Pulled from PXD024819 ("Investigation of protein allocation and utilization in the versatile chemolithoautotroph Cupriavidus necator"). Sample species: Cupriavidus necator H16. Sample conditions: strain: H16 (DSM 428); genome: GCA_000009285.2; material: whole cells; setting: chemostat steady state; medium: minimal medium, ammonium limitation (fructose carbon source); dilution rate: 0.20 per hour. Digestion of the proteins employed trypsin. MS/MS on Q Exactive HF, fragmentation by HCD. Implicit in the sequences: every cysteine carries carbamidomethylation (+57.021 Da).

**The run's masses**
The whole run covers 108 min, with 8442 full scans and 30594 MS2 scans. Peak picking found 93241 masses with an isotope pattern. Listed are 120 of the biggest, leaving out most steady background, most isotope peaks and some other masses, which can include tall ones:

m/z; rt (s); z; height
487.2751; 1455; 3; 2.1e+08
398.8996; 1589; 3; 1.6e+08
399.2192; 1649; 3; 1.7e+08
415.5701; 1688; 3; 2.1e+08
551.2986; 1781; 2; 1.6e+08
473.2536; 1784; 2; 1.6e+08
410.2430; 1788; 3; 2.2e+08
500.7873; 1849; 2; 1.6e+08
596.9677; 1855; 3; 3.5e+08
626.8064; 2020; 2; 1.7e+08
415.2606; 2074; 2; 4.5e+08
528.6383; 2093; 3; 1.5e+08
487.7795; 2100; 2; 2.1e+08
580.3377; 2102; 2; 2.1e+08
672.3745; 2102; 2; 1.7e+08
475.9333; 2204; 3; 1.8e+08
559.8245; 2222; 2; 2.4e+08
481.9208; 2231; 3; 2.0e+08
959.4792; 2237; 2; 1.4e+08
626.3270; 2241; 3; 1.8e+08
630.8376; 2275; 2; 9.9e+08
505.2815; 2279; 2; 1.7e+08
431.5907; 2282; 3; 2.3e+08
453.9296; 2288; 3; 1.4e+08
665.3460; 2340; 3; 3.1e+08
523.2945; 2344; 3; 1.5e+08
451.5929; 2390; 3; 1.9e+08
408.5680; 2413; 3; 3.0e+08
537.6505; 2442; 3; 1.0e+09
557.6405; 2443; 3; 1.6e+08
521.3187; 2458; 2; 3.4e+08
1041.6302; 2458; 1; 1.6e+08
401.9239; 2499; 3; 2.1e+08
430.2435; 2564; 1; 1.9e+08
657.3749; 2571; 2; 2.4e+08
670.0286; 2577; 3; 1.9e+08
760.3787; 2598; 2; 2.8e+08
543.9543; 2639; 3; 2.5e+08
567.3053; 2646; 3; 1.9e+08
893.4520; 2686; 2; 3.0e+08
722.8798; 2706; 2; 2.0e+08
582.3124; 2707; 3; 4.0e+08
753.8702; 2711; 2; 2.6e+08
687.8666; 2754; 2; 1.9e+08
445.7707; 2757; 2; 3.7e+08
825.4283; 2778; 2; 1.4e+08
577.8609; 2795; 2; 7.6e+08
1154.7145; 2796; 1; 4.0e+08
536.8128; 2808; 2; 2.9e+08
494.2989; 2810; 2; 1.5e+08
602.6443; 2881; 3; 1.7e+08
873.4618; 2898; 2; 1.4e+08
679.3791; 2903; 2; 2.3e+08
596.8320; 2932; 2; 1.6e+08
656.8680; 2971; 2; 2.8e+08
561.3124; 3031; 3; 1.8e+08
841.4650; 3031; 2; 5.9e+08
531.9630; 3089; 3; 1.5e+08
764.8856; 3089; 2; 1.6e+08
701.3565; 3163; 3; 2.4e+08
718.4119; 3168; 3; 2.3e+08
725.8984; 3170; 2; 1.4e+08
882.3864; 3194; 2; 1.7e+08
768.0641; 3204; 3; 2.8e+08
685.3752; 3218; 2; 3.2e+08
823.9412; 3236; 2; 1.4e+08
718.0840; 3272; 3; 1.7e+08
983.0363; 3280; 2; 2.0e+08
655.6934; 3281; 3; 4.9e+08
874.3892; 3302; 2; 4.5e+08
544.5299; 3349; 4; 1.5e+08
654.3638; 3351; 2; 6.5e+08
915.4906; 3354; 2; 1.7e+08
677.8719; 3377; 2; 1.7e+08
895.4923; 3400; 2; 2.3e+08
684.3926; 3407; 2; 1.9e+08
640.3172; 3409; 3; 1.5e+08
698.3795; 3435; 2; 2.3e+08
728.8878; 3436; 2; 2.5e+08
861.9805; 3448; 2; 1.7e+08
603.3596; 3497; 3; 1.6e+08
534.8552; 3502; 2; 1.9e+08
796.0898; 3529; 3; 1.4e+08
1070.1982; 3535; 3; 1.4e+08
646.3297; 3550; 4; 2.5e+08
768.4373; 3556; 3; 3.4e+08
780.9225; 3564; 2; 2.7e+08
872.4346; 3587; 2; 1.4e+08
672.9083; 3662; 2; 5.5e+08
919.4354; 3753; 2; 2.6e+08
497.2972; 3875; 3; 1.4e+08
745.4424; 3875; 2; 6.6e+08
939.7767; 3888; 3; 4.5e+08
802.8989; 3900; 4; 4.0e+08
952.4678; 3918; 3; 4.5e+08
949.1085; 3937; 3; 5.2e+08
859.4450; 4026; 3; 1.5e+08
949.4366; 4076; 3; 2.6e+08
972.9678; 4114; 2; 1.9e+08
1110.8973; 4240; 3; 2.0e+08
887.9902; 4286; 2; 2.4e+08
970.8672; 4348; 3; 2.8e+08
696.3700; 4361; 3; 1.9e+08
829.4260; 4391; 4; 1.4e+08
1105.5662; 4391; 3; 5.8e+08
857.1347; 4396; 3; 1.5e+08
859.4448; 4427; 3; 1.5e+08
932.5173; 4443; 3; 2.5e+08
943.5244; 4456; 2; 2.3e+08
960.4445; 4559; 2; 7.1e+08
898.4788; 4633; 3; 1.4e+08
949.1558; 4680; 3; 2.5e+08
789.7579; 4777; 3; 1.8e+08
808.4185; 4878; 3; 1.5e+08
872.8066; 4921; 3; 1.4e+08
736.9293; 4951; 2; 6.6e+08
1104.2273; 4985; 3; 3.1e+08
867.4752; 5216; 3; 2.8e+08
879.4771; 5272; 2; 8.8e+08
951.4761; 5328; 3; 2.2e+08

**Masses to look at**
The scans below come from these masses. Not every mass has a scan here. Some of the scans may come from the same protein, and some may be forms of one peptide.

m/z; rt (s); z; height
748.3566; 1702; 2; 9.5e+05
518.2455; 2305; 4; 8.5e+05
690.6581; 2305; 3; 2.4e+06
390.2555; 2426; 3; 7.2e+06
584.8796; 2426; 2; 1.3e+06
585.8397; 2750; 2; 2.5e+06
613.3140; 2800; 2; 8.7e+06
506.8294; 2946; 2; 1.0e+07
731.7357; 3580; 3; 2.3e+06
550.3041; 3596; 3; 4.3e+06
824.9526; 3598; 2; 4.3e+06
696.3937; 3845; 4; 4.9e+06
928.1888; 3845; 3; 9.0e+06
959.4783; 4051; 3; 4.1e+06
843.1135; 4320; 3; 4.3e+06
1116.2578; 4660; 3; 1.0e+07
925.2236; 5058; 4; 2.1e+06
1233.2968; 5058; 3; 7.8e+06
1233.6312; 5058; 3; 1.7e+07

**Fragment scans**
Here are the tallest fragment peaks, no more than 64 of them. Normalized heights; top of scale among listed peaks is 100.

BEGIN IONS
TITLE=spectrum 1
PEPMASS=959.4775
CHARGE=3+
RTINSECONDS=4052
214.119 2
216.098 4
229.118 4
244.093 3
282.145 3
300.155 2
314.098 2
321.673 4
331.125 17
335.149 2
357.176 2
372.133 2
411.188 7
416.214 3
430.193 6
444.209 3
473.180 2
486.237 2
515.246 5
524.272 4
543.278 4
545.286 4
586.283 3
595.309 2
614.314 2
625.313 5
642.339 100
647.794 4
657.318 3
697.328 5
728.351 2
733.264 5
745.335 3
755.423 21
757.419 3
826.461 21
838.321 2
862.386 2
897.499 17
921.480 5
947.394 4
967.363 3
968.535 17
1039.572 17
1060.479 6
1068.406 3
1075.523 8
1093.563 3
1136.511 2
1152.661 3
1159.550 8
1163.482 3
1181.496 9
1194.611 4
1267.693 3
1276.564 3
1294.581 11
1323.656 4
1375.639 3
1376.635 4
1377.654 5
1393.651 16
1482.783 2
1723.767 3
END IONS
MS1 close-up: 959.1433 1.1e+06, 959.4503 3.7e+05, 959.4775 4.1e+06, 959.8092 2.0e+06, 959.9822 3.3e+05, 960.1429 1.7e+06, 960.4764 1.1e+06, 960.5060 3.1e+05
Fragment ions:
- internal-AAA, 214.12
- internal-NT, 216.10
- internal-DI, 229.12
- internal-QD, 244.09
- internal-DIA, 300.16
- y5(2+), 321.67
- internal-SQD, 331.13
- y2, 335.15
- internal-QDI, 357.18
- internal-PCN, 372.13
- internal-VSQD, 430.19
- internal-SQDI, 444.21
- internal-PCNT, 473.18
- y4, 545.29
- y5-NH3, 625.31
- y5, 642.34
- internal-PCNTME, 733.26
- y6, 755.42
- y7, 826.46
- b7, 838.32
- y8, 897.50
- b8, 967.36
- y9, 968.54
- y10, 1039.57
- b9, 1068.41
- y11, 1152.66
- b10-H2O, 1163.48
- b10, 1181.50
- y12, 1267.69
- b11-H2O, 1276.56
- b11, 1294.58
- b12-H2O, 1375.64
- b12-NH3, 1376.64
- b12, 1393.65
- y14, 1482.78
- b15, 1723.77
Peptide candidates:
* YAPCNTMETLLVSQDIAAAALPPLCR selected as M+1 (prob. 0.99)

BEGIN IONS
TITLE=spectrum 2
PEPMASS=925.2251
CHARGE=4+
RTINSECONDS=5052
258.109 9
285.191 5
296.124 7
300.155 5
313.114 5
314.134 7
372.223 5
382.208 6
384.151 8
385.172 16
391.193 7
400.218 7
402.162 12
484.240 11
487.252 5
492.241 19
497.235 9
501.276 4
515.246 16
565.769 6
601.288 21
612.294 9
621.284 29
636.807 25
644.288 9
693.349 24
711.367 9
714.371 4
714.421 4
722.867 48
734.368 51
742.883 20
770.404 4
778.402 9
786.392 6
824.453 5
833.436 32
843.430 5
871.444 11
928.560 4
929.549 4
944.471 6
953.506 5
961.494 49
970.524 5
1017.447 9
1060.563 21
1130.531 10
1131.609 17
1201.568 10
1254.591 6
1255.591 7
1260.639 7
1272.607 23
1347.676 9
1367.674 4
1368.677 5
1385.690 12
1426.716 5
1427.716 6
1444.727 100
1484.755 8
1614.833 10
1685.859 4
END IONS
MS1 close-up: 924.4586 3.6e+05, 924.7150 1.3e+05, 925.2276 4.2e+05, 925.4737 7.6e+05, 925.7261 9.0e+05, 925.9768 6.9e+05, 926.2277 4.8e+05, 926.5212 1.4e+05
Fragment ions:
- internal-AEG, 258.11
- internal-PSE-H2O, 296.12
- internal-VAE, 300.16
- b4-H2O, 313.11
- internal-PSE, 314.13
- b5-H2O, 384.15
- internal-PSEA, 385.17
- y3, 391.19
- internal-NTAL, 400.22
- b5, 402.16
- internal-PSEAV, 484.24
- a6, 487.25
- y4, 492.24
- b6-H2O, 497.24
- b6, 515.25
- internal-PSEAVQ, 612.29
- y5, 621.28
- b7, 644.29
- y13(2+), 722.87
- y6, 734.37
- y14-H2O(2+), 770.40
- y7, 833.44
- y16(2+), 843.43
- y8-NH3, 944.47
- y8, 961.49
- b11, 1017.45
- y9, 1060.56
- b12, 1130.53
- y10, 1131.61
- b13, 1201.57
- b14-H2O, 1254.59
- b14-H2O+i, 1255.59
- y11, 1260.64
- b14, 1272.61
- y12, 1347.68
- b15-H2O, 1367.67
- b15-H2O+i, 1368.68
- b15, 1385.69
- y13-H2O, 1426.72
- y13-H2O+i, 1427.72
- y13, 1444.73
- b16, 1484.76
- y15, 1614.83
- y16, 1685.86
Peptide candidates:
* GGSEAIESNTALAALVAEGLSAAGLPSEAVQVIETTDR (prob. 0.99)

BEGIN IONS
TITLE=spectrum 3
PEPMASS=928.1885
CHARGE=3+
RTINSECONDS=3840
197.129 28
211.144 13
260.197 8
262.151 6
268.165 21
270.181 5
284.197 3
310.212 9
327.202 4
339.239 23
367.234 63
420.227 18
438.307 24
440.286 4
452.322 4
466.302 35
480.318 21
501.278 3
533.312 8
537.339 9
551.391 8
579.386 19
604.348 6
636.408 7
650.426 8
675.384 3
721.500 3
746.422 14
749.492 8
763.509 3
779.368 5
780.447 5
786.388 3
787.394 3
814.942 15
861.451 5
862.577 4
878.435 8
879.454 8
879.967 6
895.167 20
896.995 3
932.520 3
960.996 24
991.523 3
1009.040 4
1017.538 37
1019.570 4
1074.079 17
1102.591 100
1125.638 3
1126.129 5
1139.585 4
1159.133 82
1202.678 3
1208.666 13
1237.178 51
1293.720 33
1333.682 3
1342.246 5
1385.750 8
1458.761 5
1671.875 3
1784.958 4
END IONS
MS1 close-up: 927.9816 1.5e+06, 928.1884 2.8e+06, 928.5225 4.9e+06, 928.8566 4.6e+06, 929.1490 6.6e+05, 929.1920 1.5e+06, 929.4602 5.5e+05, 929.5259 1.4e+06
Fragment ions:
- b2, 197.13
- internal-PL, 211.14
- y2, 260.20
- internal-PLG, 268.17
- internal-LGV, 270.18
- internal-IGI, 284.20
- b3, 310.21
- internal-GVIG, 327.20
- a4, 339.24
- b4, 367.23
- y3, 420.23
- a5, 438.31
- b5, 466.30
- internal-PLGVI, 480.32
- y4, 533.31
- internal-PLGVIG, 537.34
- a6, 551.39
- b6, 579.39
- y5, 604.35
- b7, 636.41
- y6, 675.38
- a8, 721.50
- y7, 746.42
- b8, 749.49
- y15(2+), 814.94
- y8, 861.45
- b9, 862.58
- y25(3+), 895.17
- y17(2+), 961.00
- y18(2+), 1017.54
- y19(2+), 1074.08
- y20(2+), 1102.59
- b22(2+), 1125.64
- y21(2+), 1159.13
- y22(2+), 1208.67
- y23(2+), 1237.18
- y24(2+), 1293.72
- y25(2+), 1342.25
- y13, 1385.75
Peptide candidates:
* VPLGVIGIIYESRPNVTIDAAALCLK (prob. 0.99)

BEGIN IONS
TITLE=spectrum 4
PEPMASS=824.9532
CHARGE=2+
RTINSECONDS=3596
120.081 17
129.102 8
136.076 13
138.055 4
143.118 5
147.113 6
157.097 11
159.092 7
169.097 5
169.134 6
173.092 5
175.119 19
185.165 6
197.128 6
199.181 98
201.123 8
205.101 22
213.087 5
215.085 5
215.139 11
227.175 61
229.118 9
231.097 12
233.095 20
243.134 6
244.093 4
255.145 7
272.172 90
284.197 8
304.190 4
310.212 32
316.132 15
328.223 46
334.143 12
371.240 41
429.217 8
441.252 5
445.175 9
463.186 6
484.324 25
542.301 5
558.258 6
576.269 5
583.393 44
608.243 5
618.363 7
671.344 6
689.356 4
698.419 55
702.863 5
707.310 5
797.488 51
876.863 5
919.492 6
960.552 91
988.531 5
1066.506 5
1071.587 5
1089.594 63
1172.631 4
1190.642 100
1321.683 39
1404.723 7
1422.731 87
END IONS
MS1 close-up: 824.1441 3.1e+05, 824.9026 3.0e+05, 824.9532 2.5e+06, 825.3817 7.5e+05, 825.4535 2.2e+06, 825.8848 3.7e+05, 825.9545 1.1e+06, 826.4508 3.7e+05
Fragment ions:
- imm Y, 136.08
- internal-VP-CO, 169.13
- y1, 175.12
- internal-VP, 197.13
- a2, 199.18
- internal-TM-CO, 205.10
- internal-TE-H2O, 213.09
- internal-TM-H2O, 215.09
- internal-IT, 215.14
- b2, 227.18
- internal-TE, 231.10
- internal-TM, 233.10
- y2-NH3, 255.15
- y2, 272.17
- b3-H2O, 310.21
- internal-TMT-H2O, 316.13
- b3, 328.22
- internal-TMT, 334.14
- y3, 371.24
- b4-H2O, 441.25
- internal-TMTE, 463.19
- y4, 484.32
- b5-H2O, 542.30
- y5, 583.39
- b6-H2O, 671.34
- b6, 689.36
- y6, 698.42
- y12-H2O(2+), 702.86
- y7, 797.49
- y8, 960.55
- b9, 1066.51
- y9-H2O, 1071.59
- y9, 1089.59
- y10-H2O, 1172.63
- y10, 1190.64
- y11, 1321.68
- y12-H2O, 1404.72
- y12, 1422.73
Peptide candidates:
* LITMTEYVDVIVPR (prob. 0.99)

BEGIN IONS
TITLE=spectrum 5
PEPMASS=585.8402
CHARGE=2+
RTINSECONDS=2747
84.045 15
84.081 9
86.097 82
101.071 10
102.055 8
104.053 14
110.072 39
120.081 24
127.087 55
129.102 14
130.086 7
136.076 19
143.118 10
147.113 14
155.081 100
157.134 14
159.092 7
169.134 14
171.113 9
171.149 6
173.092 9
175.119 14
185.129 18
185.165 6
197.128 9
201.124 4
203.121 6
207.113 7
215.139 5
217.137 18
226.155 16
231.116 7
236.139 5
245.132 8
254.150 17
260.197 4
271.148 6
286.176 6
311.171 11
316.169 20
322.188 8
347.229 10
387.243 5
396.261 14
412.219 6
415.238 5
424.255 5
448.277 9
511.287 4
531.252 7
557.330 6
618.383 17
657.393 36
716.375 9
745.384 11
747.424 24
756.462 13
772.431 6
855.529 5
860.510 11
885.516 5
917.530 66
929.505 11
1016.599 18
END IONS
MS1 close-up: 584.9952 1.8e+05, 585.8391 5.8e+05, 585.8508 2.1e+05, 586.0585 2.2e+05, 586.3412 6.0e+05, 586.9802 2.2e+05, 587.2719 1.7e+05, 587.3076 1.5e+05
Fragment ions:
- imm E-H2O, 84.05
- imm K-NH3, 84.08
- imm L/I, 86.10
- imm E, 102.06
- a2, 127.09
- y1-H2O, 129.10
- y1-NH3, 130.09
- internal-GL-CO, 143.12
- y1, 147.11
- b2, 155.08
- internal-PV-CO, 169.13
- internal-GL, 171.11
- internal-PV, 197.13
- internal-SL, 201.12
- internal-LT, 215.14
- a3, 226.16
- b3-H2O, 236.14
- b3, 254.15
- y2, 260.20
- b4, 311.17
- y3, 347.23
- a5, 396.26
- b5, 424.26
- y4, 448.28
- y11(2+), 557.33
- y6, 618.38
- y7, 747.42
- y8, 860.51
- y9, 917.53
- y10, 1016.60
Peptide candidates:
* GPVGLEGLTSLK (prob. 0.99)

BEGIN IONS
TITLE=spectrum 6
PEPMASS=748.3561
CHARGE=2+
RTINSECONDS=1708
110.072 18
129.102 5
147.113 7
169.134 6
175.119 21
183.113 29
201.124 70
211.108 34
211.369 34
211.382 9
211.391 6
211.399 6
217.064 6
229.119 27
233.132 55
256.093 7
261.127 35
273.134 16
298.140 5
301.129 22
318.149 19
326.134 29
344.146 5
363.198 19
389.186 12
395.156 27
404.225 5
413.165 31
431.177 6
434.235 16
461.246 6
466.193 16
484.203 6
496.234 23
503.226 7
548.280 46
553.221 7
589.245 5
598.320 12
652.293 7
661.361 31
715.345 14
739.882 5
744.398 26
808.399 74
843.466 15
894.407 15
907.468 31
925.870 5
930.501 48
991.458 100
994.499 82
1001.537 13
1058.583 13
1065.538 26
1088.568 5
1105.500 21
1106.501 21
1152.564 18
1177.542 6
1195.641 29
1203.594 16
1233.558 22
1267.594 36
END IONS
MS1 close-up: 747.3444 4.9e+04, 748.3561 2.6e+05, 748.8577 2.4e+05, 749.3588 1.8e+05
Fragment ions:
- y1, 175.12
- a2, 201.12
- b2-H2O, 211.11
- b2, 229.12
- internal-M[Oxidation]I-CO, 233.13
- internal-M[Oxidation]I, 261.13
- b3-H2O, 326.13
- b3, 344.15
- y3, 363.20
- b4-H2O, 413.17
- b4, 431.18
- y4, 434.24
- b5-H2O, 484.20
- y5, 548.28
- b6, 589.25
- y6, 661.36
- y7-CH4SO, 744.40
- y7, 808.40
- y8-CH4SO, 843.47
- y8, 907.47
- y9-CH4SO, 930.50
- y9, 994.50
- y10-CH4SO, 1001.54
- y10, 1065.54
- y11-CH4SO, 1088.57
- y11, 1152.56
- y12-CH4SO, 1203.59
- y12, 1267.59
Peptide candidates:
* EVDSASVM[Oxidation]INASTR (prob. 0.99)

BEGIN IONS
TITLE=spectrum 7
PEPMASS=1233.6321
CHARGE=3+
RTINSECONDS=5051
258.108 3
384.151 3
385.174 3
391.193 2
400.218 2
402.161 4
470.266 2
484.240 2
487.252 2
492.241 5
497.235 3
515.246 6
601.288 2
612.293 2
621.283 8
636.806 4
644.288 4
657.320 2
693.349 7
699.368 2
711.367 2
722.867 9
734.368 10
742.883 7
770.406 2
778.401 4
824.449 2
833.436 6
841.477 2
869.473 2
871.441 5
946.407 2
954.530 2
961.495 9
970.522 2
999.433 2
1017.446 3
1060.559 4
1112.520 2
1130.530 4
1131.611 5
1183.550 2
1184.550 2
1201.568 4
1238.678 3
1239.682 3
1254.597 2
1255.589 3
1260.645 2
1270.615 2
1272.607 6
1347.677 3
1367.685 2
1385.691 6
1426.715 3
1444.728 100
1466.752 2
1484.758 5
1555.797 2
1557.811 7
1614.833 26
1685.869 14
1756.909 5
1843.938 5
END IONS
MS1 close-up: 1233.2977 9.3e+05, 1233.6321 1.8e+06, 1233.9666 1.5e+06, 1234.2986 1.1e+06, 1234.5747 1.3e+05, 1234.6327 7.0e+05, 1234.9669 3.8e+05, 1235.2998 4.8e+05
Fragment ions:
- internal-AEG, 258.11
- b5-H2O, 384.15
- internal-PSEA, 385.17
- y3, 391.19
- internal-NTAL, 400.22
- b5, 402.16
- internal-PSEAV, 484.24
- a6, 487.25
- y4, 492.24
- b6-H2O, 497.24
- b6, 515.25
- y5, 621.28
- b7, 644.29
- y13(2+), 722.87
- y6, 734.37
- y14-H2O(2+), 770.41
- y7, 833.44
- b10, 946.41
- y8, 961.50
- b11-H2O, 999.43
- b11, 1017.45
- y9, 1060.56
- b12-H2O, 1112.52
- b12, 1130.53
- b13-H2O, 1183.55
- b13-NH3, 1184.55
- b13, 1201.57
- b14-H2O, 1254.60
- b14-NH3, 1255.59
- y11, 1260.65
- b14, 1272.61
- y12, 1347.68
- b15-H2O, 1367.69
- b15, 1385.69
- y13-H2O, 1426.72
- y13, 1444.73
- b16-H2O, 1466.75
- b16, 1484.76
- b17, 1555.80
- y14, 1557.81
- y15, 1614.83
- y16, 1685.87
- y17, 1756.91
- y18, 1843.94
Peptide candidates:
* GGSEAIESNTALAALVAEGLSAAGLPSEAVQVIETTDR selected as M+1 (prob. 0.99)

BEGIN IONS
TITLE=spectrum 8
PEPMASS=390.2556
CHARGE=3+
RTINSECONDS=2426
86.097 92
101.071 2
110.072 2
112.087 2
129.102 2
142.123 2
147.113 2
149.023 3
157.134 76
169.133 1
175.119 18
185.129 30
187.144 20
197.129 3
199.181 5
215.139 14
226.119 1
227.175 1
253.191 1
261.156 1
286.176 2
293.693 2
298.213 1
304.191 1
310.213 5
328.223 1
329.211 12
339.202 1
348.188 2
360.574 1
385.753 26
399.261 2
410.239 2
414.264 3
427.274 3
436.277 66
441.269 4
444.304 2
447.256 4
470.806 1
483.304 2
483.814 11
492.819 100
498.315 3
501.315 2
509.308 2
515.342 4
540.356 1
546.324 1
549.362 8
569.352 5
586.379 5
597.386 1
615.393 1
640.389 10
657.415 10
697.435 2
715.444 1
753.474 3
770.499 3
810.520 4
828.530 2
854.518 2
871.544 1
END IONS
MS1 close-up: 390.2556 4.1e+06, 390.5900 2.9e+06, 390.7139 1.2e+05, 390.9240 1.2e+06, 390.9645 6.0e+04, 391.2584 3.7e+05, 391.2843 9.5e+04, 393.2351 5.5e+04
Fragment ions:
- imm L/I, 86.10
- imm R-NH3, 112.09
- a2, 157.13
- y1, 175.12
- b2, 185.13
- internal-LT-CO, 187.14
- internal-LT-H2O, 197.13
- internal-LL-CO, 199.18
- internal-LT, 215.14
- internal-LL, 227.18
- internal-TIA, 286.18
- y5(2+), 293.69
- b3, 298.21
- internal-LLT-H2O, 310.21
- internal-LLT, 328.22
- y6(2+), 329.21
- y7(2+), 385.75
- b4, 399.26
- y3-NH3, 427.27
- y8(2+), 436.28
- y3, 444.30
- y9-H2O(2+), 483.81
- y9(2+), 492.82
- y4-NH3, 498.32
- y4, 515.34
- y10-H2O(2+), 540.36
- y10(2+), 549.36
- y5-NH3, 569.35
- y5, 586.38
- y6-NH3, 640.39
- y6, 657.42
- y7-NH3, 753.47
- y7, 770.50
- y8-NH3, 854.52
- y8, 871.54
Peptide candidates:
* ALLTIAAAIRR (prob. 0.99)
Probable co-eluting peptide: APQIVLVVSNK [z=3] - y1 147.11, y2 261.16, y3 348.19, b4 410.24, y4 447.26, b5 509.31, y5 546.32

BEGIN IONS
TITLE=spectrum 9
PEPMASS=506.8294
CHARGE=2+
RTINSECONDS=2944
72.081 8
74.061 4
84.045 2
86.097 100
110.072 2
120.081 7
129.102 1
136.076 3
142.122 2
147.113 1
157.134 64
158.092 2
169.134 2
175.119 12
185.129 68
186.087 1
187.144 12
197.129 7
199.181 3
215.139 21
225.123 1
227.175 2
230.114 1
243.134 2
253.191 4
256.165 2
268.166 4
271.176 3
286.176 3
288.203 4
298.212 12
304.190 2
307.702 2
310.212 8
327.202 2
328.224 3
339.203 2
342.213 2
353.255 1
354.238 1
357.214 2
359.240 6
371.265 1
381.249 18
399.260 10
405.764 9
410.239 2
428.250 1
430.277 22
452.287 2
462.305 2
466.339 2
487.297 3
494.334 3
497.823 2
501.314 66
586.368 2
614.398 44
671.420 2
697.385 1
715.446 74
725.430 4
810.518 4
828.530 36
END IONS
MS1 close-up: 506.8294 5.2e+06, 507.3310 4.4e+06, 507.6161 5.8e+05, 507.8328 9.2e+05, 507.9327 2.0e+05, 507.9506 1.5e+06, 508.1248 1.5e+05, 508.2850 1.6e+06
Against scan 8, the neutral mass is about 156.10 Da lighter. Recurring here: scan 8's b2, b3, b4 and y1. Moved by the same mass: that scan's y3 to 288.20 (y2 here), y4 to 359.24 (y3 here), y5 to 430.28 (y4 here), y6 to 501.31 (y5 here), y7 to 614.40 (y6 here).
Fragment ions:
- imm T, 74.06
- imm L/I, 86.10
- a2, 157.13
- y1-NH3, 158.09
- y1, 175.12
- b2, 185.13
- internal-LT-CO, 187.14
- internal-LT-H2O, 197.13
- internal-LL-CO, 199.18
- internal-LT, 215.14
- internal-LL, 227.18
- internal-IAA, 256.17
- internal-TIA-H2O, 268.17
- y2-NH3, 271.18
- internal-TIA, 286.18
- y2, 288.20
- b3, 298.21
- y6(2+), 307.70
- internal-LLT-H2O, 310.21
- internal-IAAA, 327.20
- internal-LLT, 328.22
- y3-NH3, 342.21
- internal-TIAA, 357.21
- y3, 359.24
- a4, 371.27
- b4-H2O, 381.25
- b4, 399.26
- y8-H2O(2+), 405.76
- y4, 430.28
- y9-H2O(2+), 462.31
- b5-H2O, 494.33
- prec-H2O(2+), 497.82
- y5, 501.31
- y6, 614.40
- y7, 715.45
- y8-H2O, 810.52
- y8, 828.53
Peptide candidates:
* ALLTIAAAIR (prob. 0.99)

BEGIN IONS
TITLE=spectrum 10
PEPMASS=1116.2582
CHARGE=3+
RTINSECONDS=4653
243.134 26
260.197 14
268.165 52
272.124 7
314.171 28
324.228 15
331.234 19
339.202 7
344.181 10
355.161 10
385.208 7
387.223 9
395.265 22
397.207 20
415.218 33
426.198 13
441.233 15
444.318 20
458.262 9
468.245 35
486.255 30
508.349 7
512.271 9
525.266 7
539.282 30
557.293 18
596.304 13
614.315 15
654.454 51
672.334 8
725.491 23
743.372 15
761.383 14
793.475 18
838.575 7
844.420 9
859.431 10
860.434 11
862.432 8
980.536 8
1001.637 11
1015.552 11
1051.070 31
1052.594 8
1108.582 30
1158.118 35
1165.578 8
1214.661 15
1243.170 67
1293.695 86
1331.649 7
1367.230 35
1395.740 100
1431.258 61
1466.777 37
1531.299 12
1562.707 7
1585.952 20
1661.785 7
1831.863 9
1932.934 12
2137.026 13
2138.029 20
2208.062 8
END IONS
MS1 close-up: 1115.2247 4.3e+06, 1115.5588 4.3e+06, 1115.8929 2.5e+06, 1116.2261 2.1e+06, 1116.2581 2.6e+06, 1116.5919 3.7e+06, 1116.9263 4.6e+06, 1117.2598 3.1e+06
Fragment ions:
- internal-LE, 243.13
- y2, 260.20
- b3-H2O, 268.17
- internal-EAA, 272.12
- internal-LEA, 314.17
- internal-PIL, 324.23
- y3, 331.23
- internal-TLE, 344.18
- internal-LEAA, 385.21
- a4, 387.22
- internal-LAPI, 395.27
- b4-H2O, 397.21
- b4, 415.22
- y4, 444.32
- a5, 458.26
- b5-H2O, 468.25
- b5, 486.26
- internal-PILAI, 508.35
- b6-H2O, 539.28
- b6, 557.29
- b7-H2O, 596.30
- b7, 614.32
- y6, 654.45
- y7, 725.49
- b8-H2O, 743.37
- b8, 761.38
- y13(2+), 793.48
- y8, 838.58
- b9-H2O, 844.42
- b9, 862.43
- y9, 1001.64
- y17(2+), 1015.55
- y18(2+), 1051.07
- y19(2+), 1108.58
- y20(2+), 1158.12
- y21(2+), 1214.66
- y22(2+), 1243.17
- y23(2+), 1293.70
- y24(2+), 1367.23
- y25(2+), 1395.74
- y26(2+), 1431.26
- y27(2+), 1466.78
- y28(2+), 1531.30
- y13, 1585.95
Peptide candidates:
* ATLEAAGFTGLVDAAEEDWRLEYLAPILAIK (prob. 0.99)

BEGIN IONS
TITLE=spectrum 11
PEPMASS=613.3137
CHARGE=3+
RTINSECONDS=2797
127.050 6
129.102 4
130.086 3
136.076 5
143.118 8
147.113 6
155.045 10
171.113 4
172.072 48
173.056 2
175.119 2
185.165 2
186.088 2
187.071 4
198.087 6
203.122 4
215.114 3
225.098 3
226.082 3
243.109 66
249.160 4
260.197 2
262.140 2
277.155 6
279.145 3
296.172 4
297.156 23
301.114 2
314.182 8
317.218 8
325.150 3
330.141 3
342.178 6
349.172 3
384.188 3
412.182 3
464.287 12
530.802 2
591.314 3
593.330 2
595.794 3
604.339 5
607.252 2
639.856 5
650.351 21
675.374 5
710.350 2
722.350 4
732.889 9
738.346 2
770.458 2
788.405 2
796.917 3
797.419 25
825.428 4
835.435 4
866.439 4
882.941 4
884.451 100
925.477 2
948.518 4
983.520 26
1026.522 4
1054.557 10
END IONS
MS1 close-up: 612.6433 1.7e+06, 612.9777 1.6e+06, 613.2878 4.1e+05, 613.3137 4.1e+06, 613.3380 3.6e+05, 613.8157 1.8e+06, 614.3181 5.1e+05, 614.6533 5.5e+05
Fragment ions:
- y1-H2O, 129.10
- y1-NH3, 130.09
- y1, 147.11
- b2, 187.07
- b3-H2O, 226.08
- y2, 262.14
- y3, 349.17
- y9(2+), 530.80
- y10(2+), 604.34
- y11(2+), 639.86
- y12(2+), 675.37
- y13(2+), 732.89
- y14-NH3(2+), 788.41
- y14(2+), 796.92
- y14(2+)+i, 797.42
- y15(2+), 825.43
- y16(2+), 882.94
Peptide candidates:
* AN[Deamidated]GQDAAFIDRLTLSDK selected as M+2 (prob. 0.85)

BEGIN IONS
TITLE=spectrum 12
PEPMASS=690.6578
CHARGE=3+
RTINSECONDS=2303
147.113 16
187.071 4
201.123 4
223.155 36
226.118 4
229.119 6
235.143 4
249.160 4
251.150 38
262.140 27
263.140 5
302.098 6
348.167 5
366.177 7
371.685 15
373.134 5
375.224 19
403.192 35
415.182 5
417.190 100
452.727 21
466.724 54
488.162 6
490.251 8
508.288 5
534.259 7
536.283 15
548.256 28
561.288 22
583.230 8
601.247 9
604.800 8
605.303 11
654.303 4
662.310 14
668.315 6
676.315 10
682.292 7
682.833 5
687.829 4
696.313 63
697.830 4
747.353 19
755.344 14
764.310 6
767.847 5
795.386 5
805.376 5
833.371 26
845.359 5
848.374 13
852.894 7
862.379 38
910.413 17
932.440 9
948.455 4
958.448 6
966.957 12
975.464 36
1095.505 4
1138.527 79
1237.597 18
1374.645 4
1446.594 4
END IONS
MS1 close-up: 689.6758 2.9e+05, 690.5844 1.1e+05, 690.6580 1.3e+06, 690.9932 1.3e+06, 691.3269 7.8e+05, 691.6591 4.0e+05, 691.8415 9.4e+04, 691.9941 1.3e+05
Fragment ions:
- y1, 147.11
- internal-DA, 187.07
- internal-LD-CO, 201.12
- a2, 223.16
- internal-LD, 229.12
- internal-VY-CO, 235.14
- b2, 251.15
- y2, 262.14
- internal-VY, 263.14
- internal-DAD, 302.10
- b3-H2O, 348.17
- b3, 366.18
- internal-DADA, 373.13
- y3, 375.22
- internal-IDAD, 415.18
- b7(2+), 417.19
- b8(2+), 466.72
- y4, 490.25
- a5, 508.29
- b5, 536.28
- b9(2+), 548.26
- y5, 561.29
- b10(2+), 604.80
- b10(2+)+i, 605.30
- b11(2+), 662.31
- a6, 668.32
- y6, 676.32
- y12(2+), 687.83
- b6, 696.31
- b12(2+), 697.83
- y7, 747.35
- b13(2+), 755.34
- y13(2+), 767.85
- a7, 805.38
- b7, 833.37
- y8-NH3, 845.36
- b15(2+), 848.37
- y15(2+), 852.89
- y8, 862.38
- y16(2+), 910.41
- b8, 932.44
- y17(2+), 966.96
- y9, 975.46
- b9, 1095.51
- y10, 1138.53
- y11, 1237.60
- y12, 1374.65
Peptide candidates:
* HLDGICHVYIDADADLDK (prob. 0.99)

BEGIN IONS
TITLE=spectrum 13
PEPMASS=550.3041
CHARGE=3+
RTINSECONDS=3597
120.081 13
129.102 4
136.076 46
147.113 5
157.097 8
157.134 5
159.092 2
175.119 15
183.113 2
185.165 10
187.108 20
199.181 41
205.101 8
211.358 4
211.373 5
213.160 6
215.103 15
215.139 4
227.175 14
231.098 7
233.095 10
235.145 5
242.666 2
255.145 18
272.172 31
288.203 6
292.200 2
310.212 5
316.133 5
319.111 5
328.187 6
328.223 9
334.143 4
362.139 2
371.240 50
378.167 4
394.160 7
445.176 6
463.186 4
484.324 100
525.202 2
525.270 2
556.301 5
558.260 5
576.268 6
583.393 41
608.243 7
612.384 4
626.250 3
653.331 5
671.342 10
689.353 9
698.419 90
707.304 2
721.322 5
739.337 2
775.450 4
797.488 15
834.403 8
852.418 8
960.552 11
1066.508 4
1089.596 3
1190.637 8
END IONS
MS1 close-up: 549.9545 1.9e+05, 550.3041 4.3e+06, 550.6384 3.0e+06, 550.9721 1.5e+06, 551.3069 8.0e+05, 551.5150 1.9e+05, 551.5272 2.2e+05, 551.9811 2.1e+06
The same neutral mass as scan 4, at another charge and at about the same time. Recurring here: scan 4's y3, y4, y5, y6, y7, y8, y9 and y10.
Fragment ions:
- imm Y, 136.08
- y1, 175.12
- internal-VI-CO, 185.17
- internal-VD-CO, 187.11
- a2, 199.18
- internal-TM-CO, 205.10
- internal-VI, 213.16
- internal-VD, 215.10
- internal-IT, 215.14
- b2, 227.18
- internal-TE, 231.10
- internal-TM, 233.10
- y4(2+), 242.67
- y2-NH3, 255.15
- y2, 272.17
- y5(2+), 292.20
- b3-H2O, 310.21
- internal-TMT-H2O, 316.13
- internal-DVI, 328.19
- b3, 328.22
- internal-TMT, 334.14
- internal-MTE, 362.14
- y3, 371.24
- internal-YVD, 378.17
- internal-TEY, 394.16
- internal-TMTE, 463.19
- y4, 484.32
- internal-MTEY, 525.20
- y5, 583.39
- b6-H2O, 671.34
- b6, 689.35
- y6, 698.42
- y7, 797.49
- b7-H2O, 834.40
- b7, 852.42
- y8, 960.55
- b9, 1066.51
- y9, 1089.60
- y10, 1190.64
Peptide candidates:
* LITMTEYVDVIVPR (prob. 0.99)

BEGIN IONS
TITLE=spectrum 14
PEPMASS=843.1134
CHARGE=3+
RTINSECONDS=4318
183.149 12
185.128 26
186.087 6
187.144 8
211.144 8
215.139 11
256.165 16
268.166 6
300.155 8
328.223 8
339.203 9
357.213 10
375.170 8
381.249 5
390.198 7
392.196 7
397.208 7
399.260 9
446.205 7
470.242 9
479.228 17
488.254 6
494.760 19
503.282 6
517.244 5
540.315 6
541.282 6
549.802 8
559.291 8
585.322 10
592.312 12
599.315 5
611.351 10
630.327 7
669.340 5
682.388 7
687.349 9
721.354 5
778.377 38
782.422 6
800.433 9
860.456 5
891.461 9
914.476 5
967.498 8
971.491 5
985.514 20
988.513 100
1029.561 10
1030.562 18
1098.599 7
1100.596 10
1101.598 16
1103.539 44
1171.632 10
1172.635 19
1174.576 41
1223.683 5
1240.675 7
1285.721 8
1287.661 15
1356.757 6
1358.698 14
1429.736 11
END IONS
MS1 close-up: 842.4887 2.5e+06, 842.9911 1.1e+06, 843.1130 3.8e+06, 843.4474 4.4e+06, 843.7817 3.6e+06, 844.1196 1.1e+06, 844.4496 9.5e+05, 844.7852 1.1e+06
Fragment ions:
- internal-PI-CO, 183.15
- b2, 185.13
- internal-GQ, 186.09
- internal-PI, 211.14
- b3, 256.17
- internal-PIG, 268.17
- internal-LAD, 300.16
- b4-H2O, 339.20
- b4, 357.21
- y3-NH3, 375.17
- y3, 392.20
- internal-LADP, 397.21
- internal-ISNM, 446.21
- b5-H2O, 470.24
- y4, 479.23
- b5, 488.25
- y9(2+), 494.76
- b6-H2O, 541.28
- b6, 559.29
- y5, 592.31
- b7, 630.33
- b8-H2O, 669.34
- b8, 687.35
- y6, 721.35
- y7, 778.38
- b9-H2O, 782.42
- b9, 800.43
- y8, 891.46
- b11-H2O, 967.50
- y9-NH3, 971.49
- b11, 985.51
- y9, 988.51
- b12, 1098.60
- y10, 1103.54
- y11, 1174.58
- b14, 1240.68
- y12, 1287.66
- y13, 1358.70
- y14, 1429.74
Peptide candidates:
* AIATMAAGLGQIAALADPIGEISNMK (prob. 0.99)

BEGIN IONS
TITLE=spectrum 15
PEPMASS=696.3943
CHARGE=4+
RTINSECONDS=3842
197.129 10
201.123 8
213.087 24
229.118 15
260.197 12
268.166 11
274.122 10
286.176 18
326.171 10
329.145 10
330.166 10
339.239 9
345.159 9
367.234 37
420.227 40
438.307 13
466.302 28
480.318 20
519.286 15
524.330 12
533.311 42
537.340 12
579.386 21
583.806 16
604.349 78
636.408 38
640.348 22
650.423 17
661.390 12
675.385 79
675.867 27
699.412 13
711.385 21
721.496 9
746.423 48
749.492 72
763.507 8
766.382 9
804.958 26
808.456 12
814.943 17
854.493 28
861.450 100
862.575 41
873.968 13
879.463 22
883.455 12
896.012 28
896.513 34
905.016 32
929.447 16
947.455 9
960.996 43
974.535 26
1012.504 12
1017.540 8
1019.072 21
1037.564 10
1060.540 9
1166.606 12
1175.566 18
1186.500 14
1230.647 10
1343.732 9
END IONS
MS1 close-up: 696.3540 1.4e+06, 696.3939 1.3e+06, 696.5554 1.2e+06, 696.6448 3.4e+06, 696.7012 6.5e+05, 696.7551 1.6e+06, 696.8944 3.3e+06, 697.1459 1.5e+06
The same neutral mass as scan 3, at another charge and at about the same time. Shared peaks include that scan's y4, y5, y6, y7, y8, y15(2+), y17(2+) and y18(2+).
Fragment ions:
- b2, 197.13
- internal-VT, 201.12
- internal-ID, 229.12
- y2, 260.20
- internal-PLG, 268.17
- internal-LC, 274.12
- internal-DAAA, 329.15
- internal-TID, 330.17
- a4, 339.24
- internal-ALC, 345.16
- b4, 367.23
- y3, 420.23
- a5, 438.31
- b5, 466.30
- internal-PLGVI, 480.32
- y4, 533.31
- internal-PLGVIG, 537.34
- b6, 579.39
- y5, 604.35
- b7, 636.41
- y6, 675.39
- b13(2+), 699.41
- a8, 721.50
- y7, 746.42
- b8, 749.49
- b15(2+), 804.96
- y15(2+), 814.94
- b16(2+), 854.49
- y8, 861.45
- b9, 862.58
- y16(2+), 879.46
- b17-H2O(2+), 896.01
- b17-H2O(2+)+i, 896.51
- b17(2+), 905.02
- y17(2+), 961.00
- y9, 974.54
- y18(2+), 1017.54
- b19(2+), 1019.07
Peptide candidates:
* VPLGVIGIIYESRPNVTIDAAALCLK (prob. 0.98)

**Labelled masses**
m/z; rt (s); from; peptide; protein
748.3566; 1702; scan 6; EVDSASVM[Oxidation]INASTR; proA
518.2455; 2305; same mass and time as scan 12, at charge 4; HLDGICHVYIDADADLDK; proA
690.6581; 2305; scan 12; HLDGICHVYIDADADLDK; proA
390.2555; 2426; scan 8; ALLTIAAAIRR; proA
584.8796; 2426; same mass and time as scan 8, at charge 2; ALLTIAAAIRR; proA
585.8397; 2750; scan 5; GPVGLEGLTSLK; proA
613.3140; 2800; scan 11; AN[Deamidated]GQDAAFIDRLTLSDK selected as M+2; proA
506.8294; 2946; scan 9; ALLTIAAAIR; proA
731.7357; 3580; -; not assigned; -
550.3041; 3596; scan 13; LITMTEYVDVIVPR; proA
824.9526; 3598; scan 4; LITMTEYVDVIVPR; proA
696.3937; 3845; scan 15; VPLGVIGIIYESRPNVTIDAAALCLK; proA
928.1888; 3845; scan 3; VPLGVIGIIYESRPNVTIDAAALCLK; proA
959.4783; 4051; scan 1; YAPCNTMETLLVSQDIAAAALPPLCR selected as M+1; proA
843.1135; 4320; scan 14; AIATMAAGLGQIAALADPIGEISNMK; proA
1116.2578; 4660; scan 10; ATLEAAGFTGLVDAAEEDWRLEYLAPILAIK; proA
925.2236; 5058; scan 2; GGSEAIESNTALAALVAEGLSAAGLPSEAVQVIETTDR; proA
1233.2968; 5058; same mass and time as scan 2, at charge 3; GGSEAIESNTALAALVAEGLSAAGLPSEAVQVIETTDR; proA
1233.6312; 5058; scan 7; GGSEAIESNTALAALVAEGLSAAGLPSEAVQVIETTDR selected as M+1; proA

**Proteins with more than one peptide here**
- Scans 1, 2, 3, 4, 5, 6, 7, 8, 9, 10, 11, 12, 13, 14 and 15: 12 peptides of Gamma-glutamyl phosphate reductase (proA, Q0K710). These scans cover residues 35-45, 63-105, 118-143, 152-189, 195-208, 228-245, 258-283, 300-330, 367-380 and 404-415 of its 426 residues.